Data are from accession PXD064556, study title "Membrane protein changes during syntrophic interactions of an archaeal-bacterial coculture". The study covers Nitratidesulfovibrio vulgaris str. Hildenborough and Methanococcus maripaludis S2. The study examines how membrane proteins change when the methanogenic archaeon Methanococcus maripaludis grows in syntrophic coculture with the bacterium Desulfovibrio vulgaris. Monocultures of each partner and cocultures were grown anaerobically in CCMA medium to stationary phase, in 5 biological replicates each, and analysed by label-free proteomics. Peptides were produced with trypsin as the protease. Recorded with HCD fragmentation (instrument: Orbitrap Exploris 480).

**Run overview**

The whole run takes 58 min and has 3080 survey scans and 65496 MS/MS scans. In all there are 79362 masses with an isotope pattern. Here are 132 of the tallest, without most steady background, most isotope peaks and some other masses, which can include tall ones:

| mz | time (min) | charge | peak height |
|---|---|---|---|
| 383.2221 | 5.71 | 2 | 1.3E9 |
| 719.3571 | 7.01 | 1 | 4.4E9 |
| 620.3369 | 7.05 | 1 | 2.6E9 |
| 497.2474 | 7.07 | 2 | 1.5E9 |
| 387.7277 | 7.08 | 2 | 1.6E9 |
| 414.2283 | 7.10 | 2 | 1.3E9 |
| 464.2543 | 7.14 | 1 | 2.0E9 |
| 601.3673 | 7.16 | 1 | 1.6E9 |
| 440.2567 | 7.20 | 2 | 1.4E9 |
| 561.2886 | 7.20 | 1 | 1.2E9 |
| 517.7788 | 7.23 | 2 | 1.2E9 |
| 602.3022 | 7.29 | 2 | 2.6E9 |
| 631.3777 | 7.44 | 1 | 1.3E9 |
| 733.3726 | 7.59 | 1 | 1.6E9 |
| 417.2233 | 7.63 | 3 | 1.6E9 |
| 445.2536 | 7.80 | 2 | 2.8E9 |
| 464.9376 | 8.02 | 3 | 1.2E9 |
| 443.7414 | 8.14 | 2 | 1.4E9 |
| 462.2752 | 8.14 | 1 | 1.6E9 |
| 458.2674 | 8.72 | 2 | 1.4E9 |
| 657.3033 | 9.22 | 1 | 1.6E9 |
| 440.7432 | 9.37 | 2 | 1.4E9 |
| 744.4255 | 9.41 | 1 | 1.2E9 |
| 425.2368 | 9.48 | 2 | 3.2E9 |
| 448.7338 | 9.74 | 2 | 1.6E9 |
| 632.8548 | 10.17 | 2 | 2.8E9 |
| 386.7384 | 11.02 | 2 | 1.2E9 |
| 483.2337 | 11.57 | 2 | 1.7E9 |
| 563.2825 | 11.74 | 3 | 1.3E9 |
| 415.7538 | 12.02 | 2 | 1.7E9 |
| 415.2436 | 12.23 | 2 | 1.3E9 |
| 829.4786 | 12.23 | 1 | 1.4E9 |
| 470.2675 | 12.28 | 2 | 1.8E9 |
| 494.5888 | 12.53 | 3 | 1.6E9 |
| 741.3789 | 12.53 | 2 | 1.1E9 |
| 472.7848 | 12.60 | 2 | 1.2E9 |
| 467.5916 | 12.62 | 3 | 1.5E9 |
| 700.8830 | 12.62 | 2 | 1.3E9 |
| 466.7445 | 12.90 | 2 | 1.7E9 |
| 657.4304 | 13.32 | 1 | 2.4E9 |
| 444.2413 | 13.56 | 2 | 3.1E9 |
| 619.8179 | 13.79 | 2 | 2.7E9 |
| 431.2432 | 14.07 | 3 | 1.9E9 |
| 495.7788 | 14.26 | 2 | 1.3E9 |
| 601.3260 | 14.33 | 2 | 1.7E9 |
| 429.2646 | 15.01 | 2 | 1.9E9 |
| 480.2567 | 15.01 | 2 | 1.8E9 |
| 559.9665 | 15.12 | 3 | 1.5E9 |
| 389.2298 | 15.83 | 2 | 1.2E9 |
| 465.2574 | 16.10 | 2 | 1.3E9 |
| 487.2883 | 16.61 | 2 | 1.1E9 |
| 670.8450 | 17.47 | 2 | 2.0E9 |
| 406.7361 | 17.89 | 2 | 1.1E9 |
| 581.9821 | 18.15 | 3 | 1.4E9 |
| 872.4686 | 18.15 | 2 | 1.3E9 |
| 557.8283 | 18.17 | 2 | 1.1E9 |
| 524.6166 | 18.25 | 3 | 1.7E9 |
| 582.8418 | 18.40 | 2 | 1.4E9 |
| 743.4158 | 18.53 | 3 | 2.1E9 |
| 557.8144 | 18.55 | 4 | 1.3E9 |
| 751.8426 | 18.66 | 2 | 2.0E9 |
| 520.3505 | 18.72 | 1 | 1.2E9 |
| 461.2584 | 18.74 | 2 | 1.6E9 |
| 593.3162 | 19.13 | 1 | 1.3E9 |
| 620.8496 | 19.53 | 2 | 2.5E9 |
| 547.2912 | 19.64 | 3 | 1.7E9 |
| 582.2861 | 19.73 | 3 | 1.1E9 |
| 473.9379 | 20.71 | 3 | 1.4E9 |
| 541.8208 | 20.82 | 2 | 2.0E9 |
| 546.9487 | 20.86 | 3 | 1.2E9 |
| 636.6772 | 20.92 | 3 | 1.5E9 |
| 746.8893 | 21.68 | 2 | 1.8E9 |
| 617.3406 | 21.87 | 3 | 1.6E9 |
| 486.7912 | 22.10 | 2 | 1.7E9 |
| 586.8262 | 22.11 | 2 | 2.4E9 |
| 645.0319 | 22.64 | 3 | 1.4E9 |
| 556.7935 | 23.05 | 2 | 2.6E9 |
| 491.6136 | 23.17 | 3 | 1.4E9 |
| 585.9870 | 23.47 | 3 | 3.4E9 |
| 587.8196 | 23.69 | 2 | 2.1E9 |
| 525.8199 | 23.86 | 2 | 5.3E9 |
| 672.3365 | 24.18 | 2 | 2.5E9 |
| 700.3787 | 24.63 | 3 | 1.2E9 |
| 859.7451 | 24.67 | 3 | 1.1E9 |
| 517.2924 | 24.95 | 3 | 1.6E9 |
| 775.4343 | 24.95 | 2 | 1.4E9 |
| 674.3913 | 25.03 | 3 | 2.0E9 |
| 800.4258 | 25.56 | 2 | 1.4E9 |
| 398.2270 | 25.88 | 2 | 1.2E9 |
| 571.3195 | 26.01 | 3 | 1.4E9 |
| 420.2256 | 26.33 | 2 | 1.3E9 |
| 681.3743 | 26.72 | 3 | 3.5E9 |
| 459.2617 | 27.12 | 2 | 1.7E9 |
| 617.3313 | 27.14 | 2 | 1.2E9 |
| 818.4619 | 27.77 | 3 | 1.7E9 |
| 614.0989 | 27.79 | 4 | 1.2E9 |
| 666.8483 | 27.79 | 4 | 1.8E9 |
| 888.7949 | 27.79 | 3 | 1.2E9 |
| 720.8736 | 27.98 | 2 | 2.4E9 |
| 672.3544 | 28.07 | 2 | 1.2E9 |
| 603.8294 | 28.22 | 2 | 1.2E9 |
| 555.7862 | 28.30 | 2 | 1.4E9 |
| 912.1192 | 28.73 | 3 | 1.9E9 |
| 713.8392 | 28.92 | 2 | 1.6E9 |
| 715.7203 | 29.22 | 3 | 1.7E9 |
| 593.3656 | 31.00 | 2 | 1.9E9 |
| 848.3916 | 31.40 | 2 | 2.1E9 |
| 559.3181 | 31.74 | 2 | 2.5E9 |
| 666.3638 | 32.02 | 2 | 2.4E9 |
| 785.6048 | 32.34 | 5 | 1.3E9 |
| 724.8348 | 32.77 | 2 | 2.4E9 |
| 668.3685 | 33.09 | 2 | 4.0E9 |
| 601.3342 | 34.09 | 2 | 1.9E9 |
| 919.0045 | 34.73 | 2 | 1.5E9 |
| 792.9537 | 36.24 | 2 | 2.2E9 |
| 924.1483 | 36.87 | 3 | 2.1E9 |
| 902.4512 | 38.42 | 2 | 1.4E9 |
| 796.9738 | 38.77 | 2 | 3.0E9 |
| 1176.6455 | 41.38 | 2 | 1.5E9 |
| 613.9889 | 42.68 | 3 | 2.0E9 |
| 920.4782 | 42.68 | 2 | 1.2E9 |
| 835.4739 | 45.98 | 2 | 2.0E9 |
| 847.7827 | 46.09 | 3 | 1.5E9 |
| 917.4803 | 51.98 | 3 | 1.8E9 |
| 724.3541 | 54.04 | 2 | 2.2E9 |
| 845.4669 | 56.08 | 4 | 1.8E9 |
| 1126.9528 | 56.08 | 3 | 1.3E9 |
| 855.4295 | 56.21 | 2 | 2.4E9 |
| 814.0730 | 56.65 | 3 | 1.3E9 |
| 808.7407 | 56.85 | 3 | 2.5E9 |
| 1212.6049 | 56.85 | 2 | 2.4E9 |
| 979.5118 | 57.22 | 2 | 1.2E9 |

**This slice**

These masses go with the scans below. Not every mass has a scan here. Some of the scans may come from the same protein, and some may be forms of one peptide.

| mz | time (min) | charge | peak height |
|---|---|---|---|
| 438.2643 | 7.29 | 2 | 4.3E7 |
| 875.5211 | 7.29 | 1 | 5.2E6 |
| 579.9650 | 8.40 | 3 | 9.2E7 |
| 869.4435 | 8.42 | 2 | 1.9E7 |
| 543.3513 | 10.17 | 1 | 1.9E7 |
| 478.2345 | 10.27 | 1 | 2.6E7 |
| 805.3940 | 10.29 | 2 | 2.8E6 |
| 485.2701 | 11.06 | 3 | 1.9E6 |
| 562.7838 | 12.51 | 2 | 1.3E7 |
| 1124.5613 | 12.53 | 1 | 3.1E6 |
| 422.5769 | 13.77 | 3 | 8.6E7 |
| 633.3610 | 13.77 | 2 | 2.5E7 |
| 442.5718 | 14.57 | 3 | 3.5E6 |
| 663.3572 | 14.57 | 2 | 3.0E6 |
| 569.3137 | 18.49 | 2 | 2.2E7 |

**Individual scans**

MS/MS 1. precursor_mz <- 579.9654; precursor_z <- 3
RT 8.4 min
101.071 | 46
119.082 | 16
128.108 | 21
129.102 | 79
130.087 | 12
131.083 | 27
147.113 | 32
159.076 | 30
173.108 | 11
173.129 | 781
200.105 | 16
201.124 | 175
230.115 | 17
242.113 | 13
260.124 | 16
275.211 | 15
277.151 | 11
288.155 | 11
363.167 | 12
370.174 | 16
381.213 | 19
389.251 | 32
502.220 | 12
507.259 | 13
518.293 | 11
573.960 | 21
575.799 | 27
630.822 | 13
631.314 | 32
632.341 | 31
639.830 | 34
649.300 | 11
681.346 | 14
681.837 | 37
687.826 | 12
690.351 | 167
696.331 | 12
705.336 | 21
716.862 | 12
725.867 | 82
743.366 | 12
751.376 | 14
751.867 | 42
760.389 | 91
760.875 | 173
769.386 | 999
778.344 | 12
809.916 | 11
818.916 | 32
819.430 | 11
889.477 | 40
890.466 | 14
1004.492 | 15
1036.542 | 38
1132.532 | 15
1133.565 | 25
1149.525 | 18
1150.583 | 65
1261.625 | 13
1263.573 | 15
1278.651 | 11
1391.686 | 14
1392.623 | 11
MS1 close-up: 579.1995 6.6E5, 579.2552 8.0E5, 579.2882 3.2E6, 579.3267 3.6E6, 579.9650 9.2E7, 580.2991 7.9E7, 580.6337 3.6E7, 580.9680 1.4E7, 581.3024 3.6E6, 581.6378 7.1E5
Candidate sequences:
#1 TVSATQNFEKNENKK (0.99)
From: Conserved hypothetical archaeal protein (MMP1217, Q6LXX8)
Ions assigned:
101.071: imm Q
129.102: y1-H2O
130.087: y1-NH3
131.083: int(SA-CO)
147.113: y1
159.076: int(SA)
173.129: a2
201.124: b2
230.115: int(TQ)
242.113: int(SAT-H2O)
260.124: int(SAT)
275.211: y2
288.155: b3
389.251: y3
518.293: y4
573.960: precursor-H2O^3+
575.799: y9^2+
630.822: y10-H2O^2+
631.314: y10-NH3^2+
632.341: y5
639.830: y10^2+
681.346: y11-H2O^2+
681.837: y11-NH3^2+
690.351: y11^2+
716.862: y12-H2O^2+
725.867: y12^2+
760.389: y13-H2O^2+
760.875: y13-NH3^2+
769.386: y13^2+
809.916: y14-H2O^2+
818.916: y14^2+
889.477: y7
1036.542: y8
1133.565: y9-NH3
1150.583: y9
1261.625: y10-NH3
1278.651: y10

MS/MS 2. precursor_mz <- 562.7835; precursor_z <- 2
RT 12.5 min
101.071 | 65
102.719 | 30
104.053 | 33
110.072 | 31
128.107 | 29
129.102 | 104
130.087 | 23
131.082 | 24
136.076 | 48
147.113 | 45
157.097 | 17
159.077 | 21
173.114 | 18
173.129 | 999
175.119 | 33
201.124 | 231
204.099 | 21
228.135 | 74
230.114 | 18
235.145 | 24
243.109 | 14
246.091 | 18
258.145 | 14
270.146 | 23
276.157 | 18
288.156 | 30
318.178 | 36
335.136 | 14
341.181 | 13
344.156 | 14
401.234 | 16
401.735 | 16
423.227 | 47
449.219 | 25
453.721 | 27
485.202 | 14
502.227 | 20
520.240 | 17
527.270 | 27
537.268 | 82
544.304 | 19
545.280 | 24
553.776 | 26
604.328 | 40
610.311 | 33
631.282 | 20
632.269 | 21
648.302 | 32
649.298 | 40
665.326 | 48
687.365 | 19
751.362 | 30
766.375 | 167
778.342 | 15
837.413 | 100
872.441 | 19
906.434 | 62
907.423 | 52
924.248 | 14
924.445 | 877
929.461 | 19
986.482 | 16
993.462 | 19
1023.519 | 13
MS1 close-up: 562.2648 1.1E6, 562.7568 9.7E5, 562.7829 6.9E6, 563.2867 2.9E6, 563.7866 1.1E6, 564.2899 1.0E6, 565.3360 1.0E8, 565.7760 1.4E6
Relative to scan 1, this peptide measures about 613.32 Da lighter. Shared peaks include scan 1's b2, b3 and y1. Shifted by that mass: scan 1's y7 to 276.157 (y2 here), y8 to 423.227 (y3 here), y9 to 537.268 (y4 here), y10 to 665.326 (y5 here).
Candidate sequences:
#1 TVSATQNFEK (0.99)
From: Conserved hypothetical archaeal protein (MMP1217, Q6LXX8)
Ions assigned:
101.071: imm Q
129.102: y1-H2O
130.087: y1-NH3
131.082: int(SA-CO)
147.113: y1
159.077: int(SA)
173.129: a2
201.124: b2
230.114: int(TQ)
243.109: int(QN)
258.145: y2-H2O
270.146: b3-H2O
276.157: y2
288.156: b3
341.181: b4-H2O
344.156: int(TQN)
423.227: y3
453.721: y8-H2O^2+
520.240: y4-NH3
537.268: y4
553.776: precursor-H2O^2+
648.302: y5-NH3
665.326: y5
766.375: y6
837.413: y7
906.434: y8-H2O
907.423: y8-NH3
924.445: y8
1023.519: y9

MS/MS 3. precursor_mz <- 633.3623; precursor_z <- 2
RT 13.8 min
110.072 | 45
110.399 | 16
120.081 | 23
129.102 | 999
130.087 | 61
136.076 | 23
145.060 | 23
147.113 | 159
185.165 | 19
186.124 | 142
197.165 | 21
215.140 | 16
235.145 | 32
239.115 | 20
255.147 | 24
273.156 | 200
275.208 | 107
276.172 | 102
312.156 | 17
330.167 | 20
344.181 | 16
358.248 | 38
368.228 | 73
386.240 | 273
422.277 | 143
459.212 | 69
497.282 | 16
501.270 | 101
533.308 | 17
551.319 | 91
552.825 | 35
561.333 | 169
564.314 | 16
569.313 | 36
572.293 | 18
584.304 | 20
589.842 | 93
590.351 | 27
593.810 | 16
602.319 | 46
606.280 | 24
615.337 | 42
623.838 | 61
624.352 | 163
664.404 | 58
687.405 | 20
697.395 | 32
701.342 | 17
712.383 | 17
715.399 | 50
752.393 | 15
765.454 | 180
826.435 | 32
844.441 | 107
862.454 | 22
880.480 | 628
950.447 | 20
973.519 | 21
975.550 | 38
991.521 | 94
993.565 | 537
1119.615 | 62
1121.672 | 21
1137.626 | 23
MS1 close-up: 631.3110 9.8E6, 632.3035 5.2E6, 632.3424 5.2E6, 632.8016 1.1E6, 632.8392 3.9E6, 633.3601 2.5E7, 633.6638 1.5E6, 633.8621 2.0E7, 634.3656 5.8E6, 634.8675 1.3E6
Candidate sequences:
#1 SGKIDTIEFKK (0.99)
From: Conserved hypothetical archaeal protein (MMP1217, Q6LXX8)
Ions assigned:
120.081: imm F
129.102: y1-H2O
130.087: y1-NH3
145.060: b2
147.113: y1
186.124: int(GK)
215.140: int(TI)
255.147: b3-H2O
273.156: b3
275.208: y2
276.172: int(FK)
312.156: int(IDT-H2O)
330.167: int(IDT)
344.181: int(TIE)
358.248: a4
368.228: b4-H2O
386.240: b4
422.277: y3
459.212: int(DTIE)
497.282: y8^2+
501.270: b5
533.308: y4-H2O
551.319: y4
552.825: y9-NH3^2+
561.333: y9^2+
584.304: b6-H2O
589.842: y10^2+
602.319: b6
624.352: precursor-H2O^2+
664.404: y5
687.405: a7
697.395: b7-H2O
715.399: b7
765.454: y6
826.435: b8-H2O
844.441: b8
880.480: y7
975.550: y8-H2O
991.521: b9
993.565: y8
1119.615: b10
1121.672: y9

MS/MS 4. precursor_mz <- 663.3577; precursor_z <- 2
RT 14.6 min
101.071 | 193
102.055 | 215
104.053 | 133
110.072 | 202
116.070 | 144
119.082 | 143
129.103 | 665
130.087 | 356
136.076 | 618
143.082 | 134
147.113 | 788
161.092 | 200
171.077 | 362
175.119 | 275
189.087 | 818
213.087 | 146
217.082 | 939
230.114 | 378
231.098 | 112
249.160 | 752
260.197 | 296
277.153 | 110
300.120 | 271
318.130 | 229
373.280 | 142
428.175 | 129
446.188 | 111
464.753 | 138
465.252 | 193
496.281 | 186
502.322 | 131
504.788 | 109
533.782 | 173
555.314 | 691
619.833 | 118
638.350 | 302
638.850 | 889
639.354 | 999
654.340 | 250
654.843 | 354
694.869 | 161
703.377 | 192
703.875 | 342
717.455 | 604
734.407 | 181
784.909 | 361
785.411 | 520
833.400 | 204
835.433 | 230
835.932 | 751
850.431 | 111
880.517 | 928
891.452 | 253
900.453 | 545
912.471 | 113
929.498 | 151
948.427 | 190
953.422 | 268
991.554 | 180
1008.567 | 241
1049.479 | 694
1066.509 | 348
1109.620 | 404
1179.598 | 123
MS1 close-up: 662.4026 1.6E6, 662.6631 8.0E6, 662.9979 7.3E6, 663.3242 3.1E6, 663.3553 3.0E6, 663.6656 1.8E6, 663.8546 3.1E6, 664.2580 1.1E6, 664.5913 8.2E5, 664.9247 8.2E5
Candidate sequences:
#1 SETQYSKELIK (0.99)
From: Conserved hypothetical archaeal protein (MMP1217, Q6LXX8)
Ions assigned:
101.071: imm Q
102.055: imm E
129.103: y1-H2O
130.087: y1-NH3
136.076: imm Y
147.113: y1
189.087: a2
213.087: int(ET-H2O)
217.082: b2
230.114: int(TQ)
231.098: int(ET)
260.197: y2
300.120: b3-H2O
318.130: b3
373.280: y3
428.175: b4-H2O
446.188: b4
496.281: y8-NH3^2+
502.322: y4
504.788: y8^2+
555.314: y9^2+
619.833: y10^2+
654.340: precursor-H2O^2+
654.843: precursor-NH3^2+
717.455: y6
880.517: y7
953.422: b8
991.554: y8-NH3
1008.567: y8
1049.479: b9-NH3
1066.509: b9
1109.620: y9
1179.598: b10

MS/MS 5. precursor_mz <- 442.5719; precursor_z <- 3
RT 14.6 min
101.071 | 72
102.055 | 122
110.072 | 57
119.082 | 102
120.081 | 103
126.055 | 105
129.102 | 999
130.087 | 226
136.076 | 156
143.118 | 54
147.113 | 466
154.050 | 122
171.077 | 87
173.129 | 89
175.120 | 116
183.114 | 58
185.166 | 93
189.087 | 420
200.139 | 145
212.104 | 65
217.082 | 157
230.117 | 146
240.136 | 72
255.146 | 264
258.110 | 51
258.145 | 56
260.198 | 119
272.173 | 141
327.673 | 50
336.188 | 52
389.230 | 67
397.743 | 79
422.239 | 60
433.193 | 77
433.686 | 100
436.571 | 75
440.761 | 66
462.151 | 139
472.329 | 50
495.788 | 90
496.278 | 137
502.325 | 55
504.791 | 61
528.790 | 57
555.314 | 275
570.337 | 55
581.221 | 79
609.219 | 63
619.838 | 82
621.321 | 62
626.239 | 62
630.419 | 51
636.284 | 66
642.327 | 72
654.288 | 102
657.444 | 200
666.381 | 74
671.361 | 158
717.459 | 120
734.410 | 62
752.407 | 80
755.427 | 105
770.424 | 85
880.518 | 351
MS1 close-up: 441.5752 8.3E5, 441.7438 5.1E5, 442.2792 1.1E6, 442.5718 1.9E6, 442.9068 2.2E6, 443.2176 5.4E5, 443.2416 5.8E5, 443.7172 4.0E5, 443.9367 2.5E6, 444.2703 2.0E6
Same neutral mass as scan 4, at another charge and at about the same time. Recurring here: scan 4's y1, y2, y4, y6, y7, y8^2+, y9^2+ and y10^2+.
Candidate sequences:
#1 SETQYSKELIK (0.99)
From: Conserved hypothetical archaeal protein (MMP1217, Q6LXX8)
Ions assigned:
101.071: imm Q
102.055: imm E
129.102: y1-H2O
130.087: y1-NH3
136.076: imm Y
147.113: y1
189.087: a2
217.082: b2
260.198: y2
436.571: precursor-H2O^3+
440.761: y7^2+
495.788: y8-H2O^2+
496.278: y8-NH3^2+
502.325: y4
504.791: y8^2+
555.314: y9^2+
619.838: y10^2+
630.419: y5
717.459: y6
880.518: y7

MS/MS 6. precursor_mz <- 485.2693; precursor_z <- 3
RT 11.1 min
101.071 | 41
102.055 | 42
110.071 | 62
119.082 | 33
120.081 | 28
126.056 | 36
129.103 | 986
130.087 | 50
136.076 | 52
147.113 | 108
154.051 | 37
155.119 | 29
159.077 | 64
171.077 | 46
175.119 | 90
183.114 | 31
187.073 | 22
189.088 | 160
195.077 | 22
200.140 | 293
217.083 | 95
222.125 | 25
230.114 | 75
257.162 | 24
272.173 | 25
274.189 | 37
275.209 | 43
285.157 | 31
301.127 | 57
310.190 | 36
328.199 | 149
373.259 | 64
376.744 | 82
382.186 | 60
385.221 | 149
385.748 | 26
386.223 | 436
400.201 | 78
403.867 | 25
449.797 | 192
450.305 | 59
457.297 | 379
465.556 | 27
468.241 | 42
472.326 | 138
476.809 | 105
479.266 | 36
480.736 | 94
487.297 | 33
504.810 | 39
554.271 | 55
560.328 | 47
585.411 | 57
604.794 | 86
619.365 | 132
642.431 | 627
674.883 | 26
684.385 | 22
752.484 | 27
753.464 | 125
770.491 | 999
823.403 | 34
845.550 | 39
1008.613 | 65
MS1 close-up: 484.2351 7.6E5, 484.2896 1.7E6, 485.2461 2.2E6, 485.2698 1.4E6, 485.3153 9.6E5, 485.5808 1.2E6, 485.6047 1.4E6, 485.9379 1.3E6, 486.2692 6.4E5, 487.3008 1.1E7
Compared with scan 4, this peptide measures about 128.09 Da heavier. Recurring here: scan 4's b2 and y1. Shifted by that mass, divided by the ion's charge: that scan's y6 to 845.550 (y7 here), y7 to 1008.613 (y8 here), y9^2+ to 619.365 (y10^2+ here).
Candidate sequences:
#1 SETQYSKELIKK (0.90)
From: Conserved hypothetical archaeal protein (MMP1217, Q6LXX8)
Ions assigned:
101.071: imm Q
102.055: imm E
129.103: y1-H2O
130.087: y1-NH3
136.076: imm Y
147.113: y1
189.088: a2
217.083: b2
275.209: y2
479.266: precursor-H2O^3+
504.810: y8^2+
560.328: y9-NH3^2+
619.365: y10^2+
674.883: y11-H2O^2+
845.550: y7
1008.613: y8
Likely also present: AKQGIVVVR (2+), giving y1 175.119, b2 200.140, y2 274.189, b3 328.199, y3 373.259, b4 385.221, y4 472.326, y5 585.411, y6 642.431, y7 770.491

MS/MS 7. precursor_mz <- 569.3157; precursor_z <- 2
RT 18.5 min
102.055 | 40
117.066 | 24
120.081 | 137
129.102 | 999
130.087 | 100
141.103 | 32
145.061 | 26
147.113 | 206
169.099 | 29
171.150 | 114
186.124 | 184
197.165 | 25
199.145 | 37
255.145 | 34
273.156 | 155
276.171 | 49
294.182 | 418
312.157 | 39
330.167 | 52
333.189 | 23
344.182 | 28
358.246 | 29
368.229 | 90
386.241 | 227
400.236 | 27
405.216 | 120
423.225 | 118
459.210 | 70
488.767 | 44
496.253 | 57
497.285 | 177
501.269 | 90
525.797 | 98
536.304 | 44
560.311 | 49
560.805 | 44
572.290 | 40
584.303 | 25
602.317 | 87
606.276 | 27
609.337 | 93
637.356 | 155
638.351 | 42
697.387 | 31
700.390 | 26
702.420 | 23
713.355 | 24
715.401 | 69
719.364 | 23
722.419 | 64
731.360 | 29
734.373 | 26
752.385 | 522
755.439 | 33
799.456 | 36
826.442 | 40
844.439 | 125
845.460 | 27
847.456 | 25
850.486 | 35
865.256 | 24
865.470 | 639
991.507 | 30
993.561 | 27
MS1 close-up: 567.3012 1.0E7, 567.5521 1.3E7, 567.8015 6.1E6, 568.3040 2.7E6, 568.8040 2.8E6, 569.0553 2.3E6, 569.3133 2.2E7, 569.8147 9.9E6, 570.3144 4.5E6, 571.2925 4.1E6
Against scan 3, this peptide measures about 128.09 Da lighter. Shared peaks include scan 3's b3, b4, b5, b6, b7, b8, b9 and y1. Shifted by that mass: scan 3's y3 to 294.182 (y2 here), y4 to 423.225 (y3 here), y5 to 536.304 (y4 here), y6 to 637.356 (y5 here), y7 to 752.385 (y6 here).
Candidate sequences:
#1 SGKIDTIEFK (0.99)
From: Conserved hypothetical archaeal protein (MMP1217, Q6LXX8)
Ions assigned:
102.055: imm E
117.066: a2
120.081: imm F
129.102: y1-H2O
130.087: y1-NH3
145.061: b2
147.113: y1
186.124: int(GK)
255.145: b3-H2O
273.156: b3
276.171: y2-H2O
294.182: y2
312.157: int(IDT-H2O)
330.167: int(IDT)
344.182: int(TIE)
358.246: a4
368.229: b4-H2O
386.241: b4
405.216: y3-H2O
423.225: y3
459.210: int(DTIE)
488.767: y8-NH3^2+
497.285: y8^2+
501.269: b5
525.797: y9^2+
536.304: y4
560.311: precursor-H2O^2+
560.805: precursor-NH3^2+
584.303: b6-H2O
602.317: b6
637.356: y5
697.387: b7-H2O
715.401: b7
734.373: y6-H2O
752.385: y6
844.439: b8
847.456: y7-H2O
865.470: y7
991.507: b9
993.561: y8
Likely also present: ASEQILYASR (2+), giving y3 333.189, y4 496.253, y5 609.337, y6 722.419, y7 850.486

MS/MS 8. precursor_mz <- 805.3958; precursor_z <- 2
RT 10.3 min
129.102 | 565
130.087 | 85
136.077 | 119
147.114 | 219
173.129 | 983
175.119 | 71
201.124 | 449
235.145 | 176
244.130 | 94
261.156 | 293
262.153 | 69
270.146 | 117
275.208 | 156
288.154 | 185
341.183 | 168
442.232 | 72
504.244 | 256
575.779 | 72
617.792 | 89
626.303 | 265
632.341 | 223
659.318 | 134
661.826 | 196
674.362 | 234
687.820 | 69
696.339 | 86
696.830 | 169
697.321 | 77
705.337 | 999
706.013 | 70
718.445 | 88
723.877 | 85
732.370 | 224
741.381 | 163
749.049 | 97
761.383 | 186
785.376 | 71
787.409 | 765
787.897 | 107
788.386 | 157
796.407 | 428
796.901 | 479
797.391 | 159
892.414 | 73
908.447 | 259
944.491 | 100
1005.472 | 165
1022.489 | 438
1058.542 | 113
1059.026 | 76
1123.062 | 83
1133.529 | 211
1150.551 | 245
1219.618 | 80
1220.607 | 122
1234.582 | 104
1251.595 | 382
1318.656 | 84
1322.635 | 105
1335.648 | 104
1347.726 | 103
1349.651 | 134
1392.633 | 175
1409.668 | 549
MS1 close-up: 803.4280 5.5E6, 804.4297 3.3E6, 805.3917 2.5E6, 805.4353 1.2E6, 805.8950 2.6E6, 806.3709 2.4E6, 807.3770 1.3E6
Compared with scan 1, the neutral mass is about 128.10 Da lighter. Shared peaks include scan 1's b2, b3 and y1. Shifted by that mass: that scan's y3 to 261.156 (y2 here), y5 to 504.244 (y4 here), y7 to 761.383 (y6 here), y8 to 908.447 (y7 here), y9 to 1022.489 (y8 here).
Candidate sequences:
#1 TVSATQNFEKNENK (0.99)
From: Conserved hypothetical archaeal protein (MMP1217, Q6LXX8)
Ions assigned:
129.102: y1-H2O
130.087: y1-NH3
147.114: y1
173.129: a2
201.124: b2
244.130: y2-NH3
261.156: y2
270.146: b3-H2O
288.154: b3
341.183: b4-H2O
442.232: b5-H2O
504.244: y4
575.779: y9^2+
617.792: y10-NH3^2+
626.303: y10^2+
632.341: y5
661.826: y11^2+
696.339: y12-H2O^2+
696.830: y12-NH3^2+
705.337: y12^2+
761.383: y6
908.447: y7
1005.472: y8-NH3
1022.489: y8
1133.529: y9-NH3
1150.551: y9
1220.607: b11
1234.582: y10-NH3
1251.595: y10
1322.635: y11
1349.651: b12
1392.633: y12-NH3
1409.668: y12

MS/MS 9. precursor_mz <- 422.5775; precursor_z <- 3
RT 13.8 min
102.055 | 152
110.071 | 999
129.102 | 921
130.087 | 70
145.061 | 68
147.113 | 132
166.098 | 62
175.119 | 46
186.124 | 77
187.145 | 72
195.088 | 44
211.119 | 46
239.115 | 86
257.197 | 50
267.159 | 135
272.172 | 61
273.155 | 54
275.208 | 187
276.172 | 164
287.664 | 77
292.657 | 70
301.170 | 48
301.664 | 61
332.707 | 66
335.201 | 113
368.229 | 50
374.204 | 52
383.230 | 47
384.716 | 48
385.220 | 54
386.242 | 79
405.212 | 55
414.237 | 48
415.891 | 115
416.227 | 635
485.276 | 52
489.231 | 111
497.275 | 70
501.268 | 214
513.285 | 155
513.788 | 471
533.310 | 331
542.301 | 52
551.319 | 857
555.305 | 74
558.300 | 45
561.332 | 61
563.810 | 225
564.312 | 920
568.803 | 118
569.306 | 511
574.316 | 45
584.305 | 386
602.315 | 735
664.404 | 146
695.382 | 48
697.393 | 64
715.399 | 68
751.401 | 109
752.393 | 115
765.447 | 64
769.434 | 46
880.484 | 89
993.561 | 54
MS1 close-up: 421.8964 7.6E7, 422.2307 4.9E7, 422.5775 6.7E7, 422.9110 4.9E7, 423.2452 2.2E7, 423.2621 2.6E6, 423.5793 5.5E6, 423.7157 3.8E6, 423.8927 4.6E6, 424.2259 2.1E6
The same neutral mass as scan 3, in a different charge state and at about the same time. Shared peaks include that scan's y1, y2, y4, y5, y6, y7, y8 and y9^2+.
Candidate sequences:
#1 SGKIDTIEFKK (0.99)
From: Conserved hypothetical archaeal protein (MMP1217, Q6LXX8)
Ions assigned:
102.055: imm E
129.102: y1-H2O
130.087: y1-NH3
145.061: b2
147.113: y1
257.197: y2-H2O
267.159: y4-H2O^2+
273.155: b3
275.208: y2
292.657: b6-H2O^2+
301.664: b6^2+
332.707: y5^2+
368.229: b4-H2O
383.230: y6^2+
386.242: b4
405.212: int(EFK)
414.237: int(GKID)
501.268: b5
533.310: y4-H2O
551.319: y4
561.332: y9^2+
574.316: a6
584.305: b6-H2O
602.315: b6
664.404: y5
697.393: b7-H2O
715.399: b7
765.447: y6
880.484: y7
993.561: y8

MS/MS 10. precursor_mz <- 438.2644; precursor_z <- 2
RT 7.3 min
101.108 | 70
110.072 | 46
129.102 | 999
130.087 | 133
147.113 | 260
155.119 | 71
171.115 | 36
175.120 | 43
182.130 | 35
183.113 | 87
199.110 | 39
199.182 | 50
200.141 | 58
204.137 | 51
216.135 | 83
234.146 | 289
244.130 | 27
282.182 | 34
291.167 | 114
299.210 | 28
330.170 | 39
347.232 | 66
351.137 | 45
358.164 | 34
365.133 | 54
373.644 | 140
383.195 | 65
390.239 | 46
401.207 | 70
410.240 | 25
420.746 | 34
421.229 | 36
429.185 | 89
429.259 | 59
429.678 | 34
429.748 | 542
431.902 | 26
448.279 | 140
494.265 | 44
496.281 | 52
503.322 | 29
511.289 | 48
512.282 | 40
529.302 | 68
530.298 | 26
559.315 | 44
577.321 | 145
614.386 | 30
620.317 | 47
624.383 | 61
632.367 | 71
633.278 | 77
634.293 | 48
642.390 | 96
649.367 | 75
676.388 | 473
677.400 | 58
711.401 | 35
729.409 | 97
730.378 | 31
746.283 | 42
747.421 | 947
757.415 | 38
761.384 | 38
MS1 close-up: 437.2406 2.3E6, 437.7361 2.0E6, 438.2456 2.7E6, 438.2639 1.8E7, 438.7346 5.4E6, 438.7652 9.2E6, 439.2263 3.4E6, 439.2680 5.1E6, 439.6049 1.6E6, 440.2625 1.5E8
Candidate sequences:
#1 KAVETISK (0.99)
From: Conserved hypothetical archaeal protein (MMP1217, Q6LXX8)
Ions assigned:
101.108: a1
129.102: y1-H2O
130.087: y1-NH3
147.113: y1
171.115: int(AV)
182.130: b2-H2O
183.113: b2-NH3
200.141: b2
216.135: y2-H2O
234.146: y2
282.182: b3-NH3
299.210: b3
330.170: int(VET)
347.232: y3
401.207: int(AVET)
410.240: b4-H2O
429.259: precursor-H2O^2+
429.748: precursor-NH3^2+
448.279: y4
511.289: b5-H2O
529.302: b5
559.315: y5-H2O
577.321: y5
614.386: a6
624.383: b6-H2O
642.390: b6
676.388: y6
711.401: b7-H2O
729.409: b7
747.421: y7
Likely also present: KDEIVSGK (2+), giving y2 204.137, b2 244.130, y3 291.167, y4 390.239, y5 503.322, y6 632.367

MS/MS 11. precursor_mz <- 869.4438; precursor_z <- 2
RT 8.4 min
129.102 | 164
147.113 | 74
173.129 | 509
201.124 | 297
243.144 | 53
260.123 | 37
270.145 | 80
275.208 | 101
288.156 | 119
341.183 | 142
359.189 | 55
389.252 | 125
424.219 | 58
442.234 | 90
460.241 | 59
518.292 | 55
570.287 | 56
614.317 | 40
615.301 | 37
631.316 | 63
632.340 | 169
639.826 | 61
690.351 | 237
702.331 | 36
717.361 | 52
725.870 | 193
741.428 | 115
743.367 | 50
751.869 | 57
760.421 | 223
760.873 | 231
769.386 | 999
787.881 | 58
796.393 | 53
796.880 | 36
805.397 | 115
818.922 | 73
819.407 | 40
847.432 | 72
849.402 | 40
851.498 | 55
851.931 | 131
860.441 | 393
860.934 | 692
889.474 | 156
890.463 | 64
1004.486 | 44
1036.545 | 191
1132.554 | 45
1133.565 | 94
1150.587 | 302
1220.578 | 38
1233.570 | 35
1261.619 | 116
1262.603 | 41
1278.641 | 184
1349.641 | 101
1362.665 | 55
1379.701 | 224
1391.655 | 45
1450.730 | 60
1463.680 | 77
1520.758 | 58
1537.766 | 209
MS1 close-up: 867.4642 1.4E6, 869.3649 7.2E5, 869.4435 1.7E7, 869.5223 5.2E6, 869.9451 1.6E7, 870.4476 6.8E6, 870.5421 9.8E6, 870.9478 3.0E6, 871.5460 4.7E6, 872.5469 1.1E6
The same neutral mass as scan 1, at another charge and at about the same time. The peaks in common include that scan's y8, y9, y10, y10^2+, y11^2+, y12^2+, y13^2+ and y14^2+.
Candidate sequences:
#1 TVSATQNFEKNENKK (0.99)
From: Conserved hypothetical archaeal protein (MMP1217, Q6LXX8)
Ions assigned:
129.102: y1-H2O
147.113: y1
173.129: a2
201.124: b2
243.144: int(KN)
260.123: int(SAT)
270.145: b3-H2O
275.208: y2
288.156: b3
341.183: b4-H2O
359.189: b4
389.252: y3
442.234: b5-H2O
460.241: b5
518.292: y4
570.287: b6-H2O
631.316: y10-NH3^2+
632.340: y5
639.826: y10^2+
690.351: y11^2+
717.361: y12-NH3^2+
725.870: y12^2+
760.873: y13-NH3^2+
769.386: y13^2+
787.881: b14-NH3^2+
796.393: b14^2+
818.922: y14^2+
860.441: precursor-H2O^2+
860.934: precursor-NH3^2+
889.474: y7
1036.545: y8
1133.565: y9-NH3
1150.587: y9
1261.619: y10-NH3
1278.641: y10
1349.641: b12
1362.665: y11-NH3
1379.701: y11
1450.730: y12
1463.680: b13
1537.766: y13

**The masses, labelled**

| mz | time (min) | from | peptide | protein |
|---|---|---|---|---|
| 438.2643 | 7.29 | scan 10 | KAVETISK | Conserved hypothetical archaeal protein (Q6LXX8) |
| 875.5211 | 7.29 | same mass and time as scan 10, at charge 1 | KAVETISK | Conserved hypothetical archaeal protein (Q6LXX8) |
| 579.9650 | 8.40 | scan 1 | TVSATQNFEKNENKK | Conserved hypothetical archaeal protein (Q6LXX8) |
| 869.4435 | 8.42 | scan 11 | TVSATQNFEKNENKK | Conserved hypothetical archaeal protein (Q6LXX8) |
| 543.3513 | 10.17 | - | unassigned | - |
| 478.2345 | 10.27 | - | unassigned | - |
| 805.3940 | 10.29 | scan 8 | TVSATQNFEKNENK | Conserved hypothetical archaeal protein (Q6LXX8) |
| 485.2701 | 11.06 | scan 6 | SETQYSKELIKK | Conserved hypothetical archaeal protein (Q6LXX8) |
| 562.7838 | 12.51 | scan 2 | TVSATQNFEK | Conserved hypothetical archaeal protein (Q6LXX8) |
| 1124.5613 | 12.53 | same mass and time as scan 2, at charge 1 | TVSATQNFEK | Conserved hypothetical archaeal protein (Q6LXX8) |
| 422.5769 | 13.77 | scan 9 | SGKIDTIEFKK | Conserved hypothetical archaeal protein (Q6LXX8) |
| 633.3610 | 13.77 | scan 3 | SGKIDTIEFKK | Conserved hypothetical archaeal protein (Q6LXX8) |
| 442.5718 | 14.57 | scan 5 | SETQYSKELIK | Conserved hypothetical archaeal protein (Q6LXX8) |
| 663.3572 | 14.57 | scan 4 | SETQYSKELIK | Conserved hypothetical archaeal protein (Q6LXX8) |
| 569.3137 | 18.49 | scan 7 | SGKIDTIEFK | Conserved hypothetical archaeal protein (Q6LXX8) |

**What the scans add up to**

- Scans 1, 2, 3, 4, 5, 6, 7, 8, 9, 10 and 11: 8 peptides of Conserved hypothetical archaeal protein (MMP1217, Q6LXX8). These scans cover residues 2-20, 23-37 and 44-54 of its 219 residues.